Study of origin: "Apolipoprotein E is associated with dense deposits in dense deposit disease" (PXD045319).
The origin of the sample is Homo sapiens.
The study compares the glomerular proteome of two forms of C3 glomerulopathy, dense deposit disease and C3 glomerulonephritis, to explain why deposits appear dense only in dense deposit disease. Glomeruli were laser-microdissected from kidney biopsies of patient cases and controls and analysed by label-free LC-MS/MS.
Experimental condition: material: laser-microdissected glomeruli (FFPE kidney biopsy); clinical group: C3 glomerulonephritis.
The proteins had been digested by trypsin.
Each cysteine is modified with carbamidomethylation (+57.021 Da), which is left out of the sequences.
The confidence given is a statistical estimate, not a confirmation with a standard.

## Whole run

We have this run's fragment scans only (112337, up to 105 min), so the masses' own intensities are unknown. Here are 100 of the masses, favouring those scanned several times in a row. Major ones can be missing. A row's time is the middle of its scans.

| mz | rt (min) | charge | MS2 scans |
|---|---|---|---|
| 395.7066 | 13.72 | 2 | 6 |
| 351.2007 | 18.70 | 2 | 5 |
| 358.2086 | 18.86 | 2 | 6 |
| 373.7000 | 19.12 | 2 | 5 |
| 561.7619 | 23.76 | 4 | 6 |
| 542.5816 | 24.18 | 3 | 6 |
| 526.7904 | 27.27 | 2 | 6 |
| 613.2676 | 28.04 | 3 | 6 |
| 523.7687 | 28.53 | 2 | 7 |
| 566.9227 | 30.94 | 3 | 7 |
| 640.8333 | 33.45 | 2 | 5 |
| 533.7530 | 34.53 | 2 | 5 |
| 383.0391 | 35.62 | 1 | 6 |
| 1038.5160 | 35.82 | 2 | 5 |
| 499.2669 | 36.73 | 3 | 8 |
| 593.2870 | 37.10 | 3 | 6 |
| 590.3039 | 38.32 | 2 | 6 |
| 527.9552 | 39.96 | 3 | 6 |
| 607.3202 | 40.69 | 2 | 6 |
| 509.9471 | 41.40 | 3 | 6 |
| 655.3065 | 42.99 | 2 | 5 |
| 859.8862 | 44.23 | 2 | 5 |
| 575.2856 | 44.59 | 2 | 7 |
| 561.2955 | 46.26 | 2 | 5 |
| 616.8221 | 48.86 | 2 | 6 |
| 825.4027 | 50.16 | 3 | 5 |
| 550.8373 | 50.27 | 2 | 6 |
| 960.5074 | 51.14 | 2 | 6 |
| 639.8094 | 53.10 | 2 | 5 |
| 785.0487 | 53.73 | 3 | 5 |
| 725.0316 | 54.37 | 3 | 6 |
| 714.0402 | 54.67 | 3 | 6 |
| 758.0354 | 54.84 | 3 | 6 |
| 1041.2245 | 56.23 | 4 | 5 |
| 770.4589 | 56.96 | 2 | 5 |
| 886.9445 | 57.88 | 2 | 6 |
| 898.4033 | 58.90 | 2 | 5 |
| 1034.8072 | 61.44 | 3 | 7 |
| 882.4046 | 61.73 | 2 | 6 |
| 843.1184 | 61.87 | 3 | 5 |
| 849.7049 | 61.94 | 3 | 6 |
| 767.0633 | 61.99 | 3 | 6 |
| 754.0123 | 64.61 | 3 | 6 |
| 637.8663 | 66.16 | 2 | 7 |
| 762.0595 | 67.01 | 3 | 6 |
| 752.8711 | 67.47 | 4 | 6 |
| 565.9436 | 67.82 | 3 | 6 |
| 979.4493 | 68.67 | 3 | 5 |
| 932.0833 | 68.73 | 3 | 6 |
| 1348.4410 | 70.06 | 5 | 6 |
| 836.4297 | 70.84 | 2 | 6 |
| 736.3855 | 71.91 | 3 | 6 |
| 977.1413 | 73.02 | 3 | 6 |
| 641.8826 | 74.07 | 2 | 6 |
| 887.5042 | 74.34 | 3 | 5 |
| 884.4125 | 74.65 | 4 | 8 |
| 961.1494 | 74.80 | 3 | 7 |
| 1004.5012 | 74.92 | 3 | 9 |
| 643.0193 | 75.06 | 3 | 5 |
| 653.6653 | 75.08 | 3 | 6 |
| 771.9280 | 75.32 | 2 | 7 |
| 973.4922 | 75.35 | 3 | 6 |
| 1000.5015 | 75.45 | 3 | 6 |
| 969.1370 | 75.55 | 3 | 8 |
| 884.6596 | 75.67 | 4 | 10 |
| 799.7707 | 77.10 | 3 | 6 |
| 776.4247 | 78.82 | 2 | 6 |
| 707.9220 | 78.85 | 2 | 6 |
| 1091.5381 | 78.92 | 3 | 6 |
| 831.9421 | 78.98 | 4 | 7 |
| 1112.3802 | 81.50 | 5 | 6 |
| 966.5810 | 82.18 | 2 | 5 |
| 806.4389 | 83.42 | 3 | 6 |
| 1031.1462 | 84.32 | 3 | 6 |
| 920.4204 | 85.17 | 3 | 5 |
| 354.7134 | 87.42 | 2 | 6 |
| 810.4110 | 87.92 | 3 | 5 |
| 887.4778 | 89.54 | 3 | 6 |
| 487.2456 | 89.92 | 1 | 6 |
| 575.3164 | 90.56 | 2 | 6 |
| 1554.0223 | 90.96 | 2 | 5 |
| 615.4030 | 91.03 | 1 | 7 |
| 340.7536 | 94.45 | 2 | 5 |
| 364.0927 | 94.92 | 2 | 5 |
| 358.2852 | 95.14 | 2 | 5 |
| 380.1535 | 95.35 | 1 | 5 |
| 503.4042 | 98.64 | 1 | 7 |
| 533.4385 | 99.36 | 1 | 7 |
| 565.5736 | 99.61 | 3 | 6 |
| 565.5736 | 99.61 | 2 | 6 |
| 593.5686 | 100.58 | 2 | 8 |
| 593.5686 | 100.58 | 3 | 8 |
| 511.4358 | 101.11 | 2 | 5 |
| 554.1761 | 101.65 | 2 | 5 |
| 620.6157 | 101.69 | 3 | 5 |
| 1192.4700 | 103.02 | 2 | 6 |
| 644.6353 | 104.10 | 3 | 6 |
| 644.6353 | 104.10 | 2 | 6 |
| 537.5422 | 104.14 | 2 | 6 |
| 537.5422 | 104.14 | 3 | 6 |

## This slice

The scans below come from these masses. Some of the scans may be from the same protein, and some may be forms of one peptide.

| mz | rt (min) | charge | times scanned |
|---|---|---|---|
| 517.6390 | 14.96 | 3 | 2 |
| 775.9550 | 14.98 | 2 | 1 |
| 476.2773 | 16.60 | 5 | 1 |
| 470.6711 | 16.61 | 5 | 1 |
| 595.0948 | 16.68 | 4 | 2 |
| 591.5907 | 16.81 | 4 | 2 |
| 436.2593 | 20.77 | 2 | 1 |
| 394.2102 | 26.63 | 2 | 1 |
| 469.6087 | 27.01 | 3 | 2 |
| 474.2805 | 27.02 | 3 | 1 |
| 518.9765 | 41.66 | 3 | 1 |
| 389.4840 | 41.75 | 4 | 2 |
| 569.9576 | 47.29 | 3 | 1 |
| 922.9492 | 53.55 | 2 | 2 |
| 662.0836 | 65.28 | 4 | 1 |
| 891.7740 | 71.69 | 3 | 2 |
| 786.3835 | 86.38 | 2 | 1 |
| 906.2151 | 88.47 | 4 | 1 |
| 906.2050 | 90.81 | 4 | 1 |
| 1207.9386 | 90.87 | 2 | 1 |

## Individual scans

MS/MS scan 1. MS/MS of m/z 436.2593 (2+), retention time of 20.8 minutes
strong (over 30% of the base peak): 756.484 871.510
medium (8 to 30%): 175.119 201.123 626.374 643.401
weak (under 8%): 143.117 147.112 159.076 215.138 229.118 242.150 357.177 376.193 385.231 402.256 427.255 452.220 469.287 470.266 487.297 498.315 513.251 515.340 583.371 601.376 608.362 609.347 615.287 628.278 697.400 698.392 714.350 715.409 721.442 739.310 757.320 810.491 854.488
Proposed sequence: DIQLARR [0.99]
What each peak is: prec 871.51, y6 756.48, a2 201.12, y5-NH3 626.37, y1 175.12, y5 643.40, y4-NH3 498.32, y3-NH3 385.23, y4 515.34, b2 229.12, b3 357.18, b6 697.40, y3 402.26, internal IQ 242.15, prec-H2O++ 427.26, internal QLAR 469.29

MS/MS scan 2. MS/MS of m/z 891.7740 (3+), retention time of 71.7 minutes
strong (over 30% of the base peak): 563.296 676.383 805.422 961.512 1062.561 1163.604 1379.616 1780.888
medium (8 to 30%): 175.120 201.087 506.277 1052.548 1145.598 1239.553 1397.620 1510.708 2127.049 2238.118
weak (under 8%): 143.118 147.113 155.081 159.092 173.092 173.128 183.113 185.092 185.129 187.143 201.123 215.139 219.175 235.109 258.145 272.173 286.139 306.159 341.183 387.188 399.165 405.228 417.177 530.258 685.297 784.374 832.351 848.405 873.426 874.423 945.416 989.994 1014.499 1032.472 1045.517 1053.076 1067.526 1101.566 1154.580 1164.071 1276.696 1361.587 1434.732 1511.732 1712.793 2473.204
Proposed sequence: EAFSLFDK(ac)DGDGTITTKELGTVMR [0.20] or EAFSLFDKDGDGTITTK(ac)ELGTVMR [0.20] or other [0.60]
Same sequence; the site is what is uncertain.
What each peak is for the leading candidate: y21++ 1163.60, y7 805.42, y5 563.30, y6 676.38, y1 175.12, b2 201.09, y4 506.28, y3 405.23, y2 306.16, a2 173.09, y22 2473.20, immonium K(ac) 143.12, internal DGTI 387.19, internal SL-CO 173.13, internal KE 258.15, b4-H2O 417.18, internal TI 215.14, internal DK(ac) 286.14, b5-H2O 530.26, internal TI-CO 187.14, internal SL 201.12, y21-H2O++ 1154.58, y18++ 989.99, internal FS 235.11, internal SL-H2O 183.11

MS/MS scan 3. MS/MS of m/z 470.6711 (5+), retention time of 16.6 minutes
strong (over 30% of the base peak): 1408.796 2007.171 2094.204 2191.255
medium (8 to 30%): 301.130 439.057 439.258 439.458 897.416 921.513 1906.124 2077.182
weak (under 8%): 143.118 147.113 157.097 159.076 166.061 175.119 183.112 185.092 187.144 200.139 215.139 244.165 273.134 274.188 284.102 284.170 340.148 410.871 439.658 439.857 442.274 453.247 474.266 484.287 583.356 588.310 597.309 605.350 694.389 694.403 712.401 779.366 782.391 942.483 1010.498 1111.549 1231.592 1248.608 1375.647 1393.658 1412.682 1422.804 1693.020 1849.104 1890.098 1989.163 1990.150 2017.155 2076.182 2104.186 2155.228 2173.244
Proposed sequence: SAPSTGGVK(me)KPHRYRPGTVALR [0.20] or SAPSTGGVKK(me)PHRYRPGTVALR [0.15] or other [0.65]
Same sequence; the site is what is uncertain.
What each peak is for the leading candidate: y19 2094.20, y20 2191.26, y18 2007.17, y17 1906.12, y20^5 isotope 439.26, y20^5 439.06, y20^5 2nd isotope 439.46, y19-NH3 2077.18, b2 159.08, y20^5 3rd isotope 439.66, y18-NH3 1990.15, y19-H2O 2076.18, y1 175.12, y20-H2O 2173.24, y18-H2O 1989.16, internal GV 157.10, internal PS 185.09, y16 1849.10, y14 1693.02, y12 1422.80

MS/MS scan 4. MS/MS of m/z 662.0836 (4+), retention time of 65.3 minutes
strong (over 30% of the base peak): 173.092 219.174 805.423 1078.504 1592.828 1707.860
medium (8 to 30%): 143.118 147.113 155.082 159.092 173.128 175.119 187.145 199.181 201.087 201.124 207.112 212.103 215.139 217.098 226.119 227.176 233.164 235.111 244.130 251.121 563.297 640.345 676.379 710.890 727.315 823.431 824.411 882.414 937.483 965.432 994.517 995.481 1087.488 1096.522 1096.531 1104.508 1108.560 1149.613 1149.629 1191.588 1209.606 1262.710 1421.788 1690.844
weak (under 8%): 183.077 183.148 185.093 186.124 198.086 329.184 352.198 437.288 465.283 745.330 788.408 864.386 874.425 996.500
Proposed sequence: EAFSLFDKDGDGTITTK(me)ELGTVMR [0.40] or other [0.60]
What each peak is: y16 1707.86, y15 1592.83, y7 805.42, a2 173.09, y10 1149.63, y11 1262.71, y1 175.12, y6 676.38, b23+++ 824.41, y5 563.30, y16-NH3 1690.84, y13++ 710.89, b2 201.09, b2-H2O 183.08

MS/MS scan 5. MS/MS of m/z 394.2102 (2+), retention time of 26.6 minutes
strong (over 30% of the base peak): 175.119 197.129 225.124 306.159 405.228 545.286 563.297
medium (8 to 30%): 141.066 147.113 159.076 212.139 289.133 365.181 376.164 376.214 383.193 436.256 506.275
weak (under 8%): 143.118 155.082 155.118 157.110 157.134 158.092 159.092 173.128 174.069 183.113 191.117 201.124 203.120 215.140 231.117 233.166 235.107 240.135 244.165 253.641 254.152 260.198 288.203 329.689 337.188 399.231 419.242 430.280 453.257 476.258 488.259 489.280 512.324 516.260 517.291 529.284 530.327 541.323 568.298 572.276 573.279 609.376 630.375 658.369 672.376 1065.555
Proposed sequence: unidentified

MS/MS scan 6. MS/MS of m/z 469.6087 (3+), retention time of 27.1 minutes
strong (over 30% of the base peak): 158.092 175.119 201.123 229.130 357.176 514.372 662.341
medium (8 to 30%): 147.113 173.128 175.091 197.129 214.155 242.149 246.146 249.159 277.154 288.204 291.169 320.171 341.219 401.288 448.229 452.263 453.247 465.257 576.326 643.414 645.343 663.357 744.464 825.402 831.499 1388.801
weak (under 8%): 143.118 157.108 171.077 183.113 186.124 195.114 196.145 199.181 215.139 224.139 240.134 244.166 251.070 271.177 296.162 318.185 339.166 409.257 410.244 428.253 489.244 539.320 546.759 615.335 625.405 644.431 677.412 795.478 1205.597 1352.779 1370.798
Proposed sequence: RYQKSTELLIR [0.99]
What each peak is: y1 175.12, y1-NH3 158.09, y4 514.37, y5 643.41, b4 576.33, y6 744.46, b3 448.23, y3 401.29, y7 831.50, b2 320.17, y2 288.20, b5-H2O 645.34, b5 663.36, y2-NH3 271.18, y1-H2O 157.11, y5-H2O 625.41

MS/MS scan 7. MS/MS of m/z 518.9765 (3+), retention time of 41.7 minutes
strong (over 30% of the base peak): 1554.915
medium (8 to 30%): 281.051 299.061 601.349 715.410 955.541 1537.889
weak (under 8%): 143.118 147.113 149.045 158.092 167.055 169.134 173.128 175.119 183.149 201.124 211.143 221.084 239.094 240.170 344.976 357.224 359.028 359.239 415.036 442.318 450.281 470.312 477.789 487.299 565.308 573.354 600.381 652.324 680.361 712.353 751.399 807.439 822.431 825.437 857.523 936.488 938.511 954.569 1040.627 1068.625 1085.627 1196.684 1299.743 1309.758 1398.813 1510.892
Proposed sequence: RVTIMPK(me)DIQLAR [0.90]
What each peak is: prec 1554.92, y6 715.41, b5 601.35, b8 955.54, y8 954.57, b4 470.31, y1 175.12, y5 600.38, y8++ 477.79, b10 1196.68, a5 573.35, y7 857.52, y12 1398.81, y4 487.30, y11 1299.74, b9 1068.63, b11 1309.76, b8-NH3 938.51, y1-NH3 158.09, b3 357.22, a9 1040.63, y3 359.24

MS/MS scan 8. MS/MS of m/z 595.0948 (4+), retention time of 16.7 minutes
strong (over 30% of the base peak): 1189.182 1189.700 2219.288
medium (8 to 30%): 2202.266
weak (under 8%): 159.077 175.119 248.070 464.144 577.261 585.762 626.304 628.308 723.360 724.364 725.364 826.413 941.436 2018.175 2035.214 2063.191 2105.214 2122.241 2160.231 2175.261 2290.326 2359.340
Proposed sequence: SAPSTGGVK(me3)KPHRYRPGTVALR [0.15] or SAPSTGGVKK(me3)PHRYRPGTVALR [0.15] or other [0.70]
Same sequence; the site is what is uncertain.
What each peak is for the leading candidate: y20 2219.29, prec++ 1189.18, y20-NH3 2202.27, y19 2122.24, y21 2290.33, y19-NH3 2105.21, b2 159.08, y18 2035.21, y18-NH3 2018.18, y1 175.12

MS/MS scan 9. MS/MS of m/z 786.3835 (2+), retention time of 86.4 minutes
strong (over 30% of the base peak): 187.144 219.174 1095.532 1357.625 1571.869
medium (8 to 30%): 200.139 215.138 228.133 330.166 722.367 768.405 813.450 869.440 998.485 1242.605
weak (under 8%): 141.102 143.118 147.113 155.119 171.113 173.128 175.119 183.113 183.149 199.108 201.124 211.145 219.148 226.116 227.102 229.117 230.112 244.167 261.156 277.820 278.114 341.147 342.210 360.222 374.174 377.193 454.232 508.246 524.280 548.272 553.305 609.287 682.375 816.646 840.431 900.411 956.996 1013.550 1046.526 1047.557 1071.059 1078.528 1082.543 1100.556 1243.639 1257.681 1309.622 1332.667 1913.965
Proposed sequence: TIDFPEFLTMMAR [0.99]
What each peak is: y9 1095.53, a2 187.14, y11 1357.63, b3 330.17, b2 215.14, y7 869.44, y8 998.49, y10 1242.61, y6 722.37, y1 175.12, y5 609.29, internal PE-CO 199.11, internal PE 227.10, internal FPE 374.17, internal ID 229.12, y9++ 548.27, y4 508.25, internal ID-CO 201.12, y3 377.19, b9-H2O 1046.53

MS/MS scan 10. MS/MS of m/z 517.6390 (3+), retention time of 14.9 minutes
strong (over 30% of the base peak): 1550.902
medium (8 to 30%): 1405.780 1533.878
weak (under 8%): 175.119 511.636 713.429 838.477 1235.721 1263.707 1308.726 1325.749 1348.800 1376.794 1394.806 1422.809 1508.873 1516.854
Proposed sequence: KPHRYRPGTVALR [0.90]
What each peak is: prec 1550.90, y12-NH3 1405.78, y11-NH3 1308.73, b11 1263.71, a12 1348.80, y12 1422.81, y7 713.43, y1 175.12, b12 1376.79, b6 838.48, prec-H2O+++ 511.64, y11 1325.75

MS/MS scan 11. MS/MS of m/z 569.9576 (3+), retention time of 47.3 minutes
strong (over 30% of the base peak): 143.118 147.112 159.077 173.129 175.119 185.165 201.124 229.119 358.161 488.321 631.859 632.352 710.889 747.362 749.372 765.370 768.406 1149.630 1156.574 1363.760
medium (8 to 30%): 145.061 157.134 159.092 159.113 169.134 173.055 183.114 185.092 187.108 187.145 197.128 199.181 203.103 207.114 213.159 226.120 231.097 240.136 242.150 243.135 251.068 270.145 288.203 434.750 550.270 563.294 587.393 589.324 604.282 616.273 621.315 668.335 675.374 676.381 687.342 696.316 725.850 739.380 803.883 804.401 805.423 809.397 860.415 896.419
Proposed sequence: DGDGTITTK(me)ELGTVMR [0.85] or other [0.15]
What each peak is: y10 1149.63, y1 175.12, y12 1363.76, y14++ 768.41, y13++ 710.89, y11++ 631.86, a2 145.06, y6 676.38, b2 173.06, y7 805.42, y5 563.29

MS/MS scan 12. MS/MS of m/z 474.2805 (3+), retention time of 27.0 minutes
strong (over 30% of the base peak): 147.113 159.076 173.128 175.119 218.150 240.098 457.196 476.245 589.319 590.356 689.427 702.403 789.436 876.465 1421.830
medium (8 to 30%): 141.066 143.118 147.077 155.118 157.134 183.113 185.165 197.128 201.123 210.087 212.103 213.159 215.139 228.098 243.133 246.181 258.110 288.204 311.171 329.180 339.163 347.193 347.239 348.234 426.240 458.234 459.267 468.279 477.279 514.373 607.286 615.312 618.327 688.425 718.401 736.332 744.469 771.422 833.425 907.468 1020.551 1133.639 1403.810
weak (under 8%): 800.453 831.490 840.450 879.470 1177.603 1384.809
Proposed sequence: RYQK(me)STELLIR [0.35] or other [0.65]
What each peak is: y1 175.12, b7 907.47, y6 744.47, y4 514.37, prec-H2O+++ 468.28, y2 288.20, b8 1020.55, b9 1133.64, y7 831.49, a7 879.47

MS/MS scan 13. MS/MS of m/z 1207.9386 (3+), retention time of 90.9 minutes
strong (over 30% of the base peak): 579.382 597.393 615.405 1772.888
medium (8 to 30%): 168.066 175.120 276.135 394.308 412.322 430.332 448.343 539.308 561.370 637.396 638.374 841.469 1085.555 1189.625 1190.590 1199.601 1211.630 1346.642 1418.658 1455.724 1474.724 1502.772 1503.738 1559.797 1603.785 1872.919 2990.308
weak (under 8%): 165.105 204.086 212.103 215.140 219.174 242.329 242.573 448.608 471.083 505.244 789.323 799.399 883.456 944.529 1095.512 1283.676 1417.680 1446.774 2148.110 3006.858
Proposed sequence: FQSAAIGALQEASEAYLVGLFEDTNLCAIHAK(fo)R [0.35] or other [0.65]
What each peak is: y15 1772.89, b2 276.14, y27++ 1502.77, y12 1455.72, y4 539.31, y10 1211.63, b9-H2O 841.47, y1 175.12, b15 1474.72, y7 883.46, y18 2148.11, b5 505.24

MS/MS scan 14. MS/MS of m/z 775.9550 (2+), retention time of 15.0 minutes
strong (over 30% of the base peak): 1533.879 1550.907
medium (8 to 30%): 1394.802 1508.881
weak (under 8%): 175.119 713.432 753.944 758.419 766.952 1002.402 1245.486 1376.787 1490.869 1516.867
The same neutral mass as scan 10, in a different charge state and at about the same time. Shared peaks include that scan's b12, y1 and y7.
Proposed sequence: KPHRYRPGTVALR [0.60] or other [0.40]
What each peak is: prec 1550.91, prec-H2O++ 766.95, y1 175.12, b12 1376.79, y7 713.43

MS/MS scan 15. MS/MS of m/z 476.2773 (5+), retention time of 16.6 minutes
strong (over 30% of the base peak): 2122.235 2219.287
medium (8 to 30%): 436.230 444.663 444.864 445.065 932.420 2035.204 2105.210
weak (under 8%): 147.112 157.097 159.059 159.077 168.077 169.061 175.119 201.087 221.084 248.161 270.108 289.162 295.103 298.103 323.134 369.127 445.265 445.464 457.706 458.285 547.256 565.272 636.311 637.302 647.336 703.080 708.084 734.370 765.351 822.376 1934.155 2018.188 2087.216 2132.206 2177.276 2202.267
Proposed sequence: SAPSTGGVK(me3)KPHRYRPGTVALR [0.15] or SAPSTGGVKK(me3)PHRYRPGTVALR [0.15] or other [0.70]
Same sequence; the site is what is uncertain.
What each peak is for the leading candidate: y20 2219.29, y19 2122.24, y20^5 isotope 444.86, y20^5 444.66, y20^5 2nd isotope 445.07, y18 2035.20, y19-NH3 2105.21, y20-NH3 2202.27, y20^5 3rd isotope 445.27, b2 159.08, y1 175.12, y19+++ 708.08, y18-NH3 2018.19, y17 1934.16, internal GV 157.10

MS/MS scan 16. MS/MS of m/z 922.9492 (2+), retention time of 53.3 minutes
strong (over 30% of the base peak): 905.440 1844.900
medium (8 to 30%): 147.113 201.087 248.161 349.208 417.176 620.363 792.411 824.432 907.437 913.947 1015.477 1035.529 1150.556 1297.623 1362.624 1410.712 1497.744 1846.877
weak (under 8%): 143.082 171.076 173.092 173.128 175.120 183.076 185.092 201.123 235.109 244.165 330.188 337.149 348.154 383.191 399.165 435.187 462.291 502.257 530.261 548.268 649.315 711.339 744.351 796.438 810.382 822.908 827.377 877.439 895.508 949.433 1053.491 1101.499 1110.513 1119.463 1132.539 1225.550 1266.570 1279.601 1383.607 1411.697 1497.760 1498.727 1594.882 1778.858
Proposed sequence: EAFSLFDKDGDGTITTK [0.99]
What each peak is: prec 1844.90, y9 907.44, y11 1150.56, y8 792.41, y10 1035.53, y3 349.21, prec-H2O++ 913.95, y6 620.36, y1 147.11, y12 1297.62, b2 201.09, y2 248.16, b4-H2O 417.18, y13 1410.71, y14 1497.74, b5-H2O 530.26, b9 1053.49, b5 548.27, a2 173.09, y15++ 822.91, b4 435.19, y12++ 649.32, b11 1225.55, b3 348.15, b13 1383.61, internal SL 201.12, internal SL-CO 173.13, b2-H2O 183.08, y11-H2O 1132.54, internal FS 235.11, y12-H2O 1279.60, b10 1110.51, y4 462.29

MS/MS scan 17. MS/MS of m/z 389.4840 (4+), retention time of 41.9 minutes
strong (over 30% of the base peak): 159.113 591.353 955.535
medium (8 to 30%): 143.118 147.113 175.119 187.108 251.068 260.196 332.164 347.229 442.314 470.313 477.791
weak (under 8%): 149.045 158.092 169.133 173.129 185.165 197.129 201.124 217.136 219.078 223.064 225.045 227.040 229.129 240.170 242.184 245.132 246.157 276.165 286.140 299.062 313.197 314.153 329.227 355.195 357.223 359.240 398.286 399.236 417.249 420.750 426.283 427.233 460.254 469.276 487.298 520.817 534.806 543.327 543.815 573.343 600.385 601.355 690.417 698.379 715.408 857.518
Same neutral mass as scan 7, in a different charge state and at about the same time. Shared peaks include that scan's b8, y1, y3, y4, y5, y6, y7 and y8++.
Proposed sequence: RVTIMPK(me)DIQLAR [0.90]
What each peak is: b8 955.54, b4 470.31, a4 442.31, y8++ 477.79, y1 175.12, y6 715.41, y3 359.24, b3 357.22, b5 601.36, b8-H2O++ 469.28, y7 857.52, y2 246.16, y6-NH3 698.38, y5 600.39, y4 487.30, internal PK(me)D 355.20, a3 329.23, b9++ 534.81, y1-NH3 158.09, y2-NH3 229.13, y7-NH3++ 420.75

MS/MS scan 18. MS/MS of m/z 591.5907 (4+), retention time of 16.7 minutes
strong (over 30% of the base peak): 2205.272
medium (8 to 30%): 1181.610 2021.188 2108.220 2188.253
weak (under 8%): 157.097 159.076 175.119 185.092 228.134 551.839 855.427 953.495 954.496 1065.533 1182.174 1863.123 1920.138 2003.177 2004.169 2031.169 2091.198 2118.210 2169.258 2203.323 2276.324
Proposed sequence: SAPSTGGVK(me2)KPHRYRPGTVALR [0.10] or SAPSTGGVKK(me2)PHRYRPGTVALR [0.10] or SAPSTGGVKKPHR(me2)YRPGTVALR [0.10] or SAPSTGGVKKPHRYR(me2)PGTVALR [0.10] or other [0.60]
Same sequence; the site is what is uncertain.
What each peak is for the leading candidate: y20 2205.27, y19 2108.22, y18 2021.19, y20-NH3 2188.25, y17 1920.14, y19-NH3 2091.20, y21 2276.32, y18-NH3 2004.17, prec++ 1182.17, a3 228.13, b2 159.08, y16 1863.12, y1 175.12, internal GV 157.10, y18-H2O 2003.18, internal PS 185.09

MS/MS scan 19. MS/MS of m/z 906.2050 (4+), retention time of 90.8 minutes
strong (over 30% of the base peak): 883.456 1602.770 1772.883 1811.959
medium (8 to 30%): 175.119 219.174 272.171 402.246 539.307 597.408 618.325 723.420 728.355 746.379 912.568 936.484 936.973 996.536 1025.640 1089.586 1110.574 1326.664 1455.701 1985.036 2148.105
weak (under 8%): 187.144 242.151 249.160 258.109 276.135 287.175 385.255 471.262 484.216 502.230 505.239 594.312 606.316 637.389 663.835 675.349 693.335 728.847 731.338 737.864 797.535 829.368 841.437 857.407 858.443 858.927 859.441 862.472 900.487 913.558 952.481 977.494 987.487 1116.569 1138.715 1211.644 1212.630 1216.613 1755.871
Proposed sequence: FQSAAIGALQEASEAYLVGLFEDTNLCAIHAK(fo)R [0.90]
What each peak is: y15 1772.88, y13 1602.77, y7 883.46, y4 539.31, y16++ 936.48, y11 1326.66, y18 2148.11, y9 1110.57, b8 746.38, y12++ 728.36, b6 618.33, y17 1985.04, y8 996.54, y3 402.25, y12 1455.70, y1 175.12, y6 723.42, b2 276.14, y10 1211.64, y15-NH3 1755.87, internal LQ 242.15, y10++ 606.32, y14++ 858.44, y11++ 663.84, internal QE 258.11, b7 675.35, b5 505.24, b11 1116.57

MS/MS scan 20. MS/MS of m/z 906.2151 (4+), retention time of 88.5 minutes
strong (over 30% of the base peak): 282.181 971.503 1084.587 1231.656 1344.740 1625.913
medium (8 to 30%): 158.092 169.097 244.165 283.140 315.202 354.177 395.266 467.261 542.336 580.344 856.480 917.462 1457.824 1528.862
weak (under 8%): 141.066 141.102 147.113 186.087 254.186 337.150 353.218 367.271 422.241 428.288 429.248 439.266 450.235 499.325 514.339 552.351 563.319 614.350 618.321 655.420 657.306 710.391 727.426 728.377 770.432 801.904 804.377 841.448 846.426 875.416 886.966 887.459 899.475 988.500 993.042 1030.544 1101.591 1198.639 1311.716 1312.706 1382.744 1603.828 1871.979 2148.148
Proposed sequence: FQSAAIGALQEASEAYLVGLFE(me)DTNLCAIHAK(me)R [0.30] or FQSAAIGALQEASEAYLVGLFED(me)TNLCAIHAK(me)R [0.05] or other [0.65]
Same sequence; the site is what is uncertain.
What each peak is for the leading candidate: y1-NH3 158.09, y16 1871.98, y15++ 886.97, y12++ 728.38, y18 2148.15, b9-H2O 841.45, y11 1312.71, y17++ 993.04, y19-NH3++ 1101.59, y13++ 801.90, b6 618.32

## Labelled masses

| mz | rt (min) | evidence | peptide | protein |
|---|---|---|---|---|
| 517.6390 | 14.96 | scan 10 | KPHRYRPGTVALR | H3-3A (or a close relative) |
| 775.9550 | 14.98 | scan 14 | KPHRYRPGTVALR (uncertain) | H3-3A (or a close relative), if the peptide is right |
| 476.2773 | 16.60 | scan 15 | SAPSTGGVK(me3)KPHRYRPGTVALR (only a guess) | H3-3A, if the peptide is right |
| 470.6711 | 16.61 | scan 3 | SAPSTGGVK(me)KPHRYRPGTVALR (only a guess) | H3-3A, if the peptide is right |
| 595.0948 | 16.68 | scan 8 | SAPSTGGVK(me3)KPHRYRPGTVALR (only a guess) | H3-3A, if the peptide is right |
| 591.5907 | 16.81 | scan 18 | SAPSTGGVK(me2)KPHRYRPGTVALR (only a guess) | H3-3A, if the peptide is right |
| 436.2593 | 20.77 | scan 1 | DIQLARR | H3-3A (or a close relative) |
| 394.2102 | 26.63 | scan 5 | unlabelled | - |
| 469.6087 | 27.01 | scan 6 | RYQKSTELLIR | H3-3A (or a close relative) |
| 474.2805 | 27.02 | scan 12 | RYQK(me)STELLIR (only a guess) | H3-3A (or a close relative), if the peptide is right |
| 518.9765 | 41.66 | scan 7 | RVTIMPK(me)DIQLAR | H3-3A (or a close relative) |
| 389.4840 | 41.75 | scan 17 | RVTIMPK(me)DIQLAR | H3-3A (or a close relative) |
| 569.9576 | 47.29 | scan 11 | DGDGTITTK(me)ELGTVMR | CALM1 |
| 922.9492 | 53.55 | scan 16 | EAFSLFDKDGDGTITTK | CALM1 |
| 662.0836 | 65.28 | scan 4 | EAFSLFDKDGDGTITTK(me)ELGTVMR (only a guess) | CALM1, if the peptide is right |
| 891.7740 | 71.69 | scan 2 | EAFSLFDK(ac)DGDGTITTKELGTVMR (only a guess) | CALM1, if the peptide is right |
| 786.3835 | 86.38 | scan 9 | TIDFPEFLTMMAR | CALM1 |
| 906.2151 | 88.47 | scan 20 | FQSAAIGALQEASEAYLVGLFE(me)DTNLCAIHAK(me)R (only a guess) | H3-3A, if the peptide is right |
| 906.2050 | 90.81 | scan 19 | FQSAAIGALQEASEAYLVGLFEDTNLCAIHAK(fo)R | H3-3A |
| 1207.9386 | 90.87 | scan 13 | FQSAAIGALQEASEAYLVGLFEDTNLCAIHAK(fo)R (only a guess) | H3-3A, if the peptide is right |

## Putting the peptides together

- Scans 1, 6, 7, 10, 17 and 19: 5 peptides of Histone H3.3 (H3-3A, P84243). These scans cover residues 38-50, 54-64 and 85-130 of its 136 residues. 4 of the peptides could also come from a close relative. Scans 3, 8, 12, 13, 14, 15, 18 and 20 may belong here too.
- Scans 9, 11 and 16: 3 peptides of Calmodulin-1 (CALM1, P0DP23). These scans cover residues 15-38 and 63-75 of its 149 residues. Scans 2 and 4 may belong here too.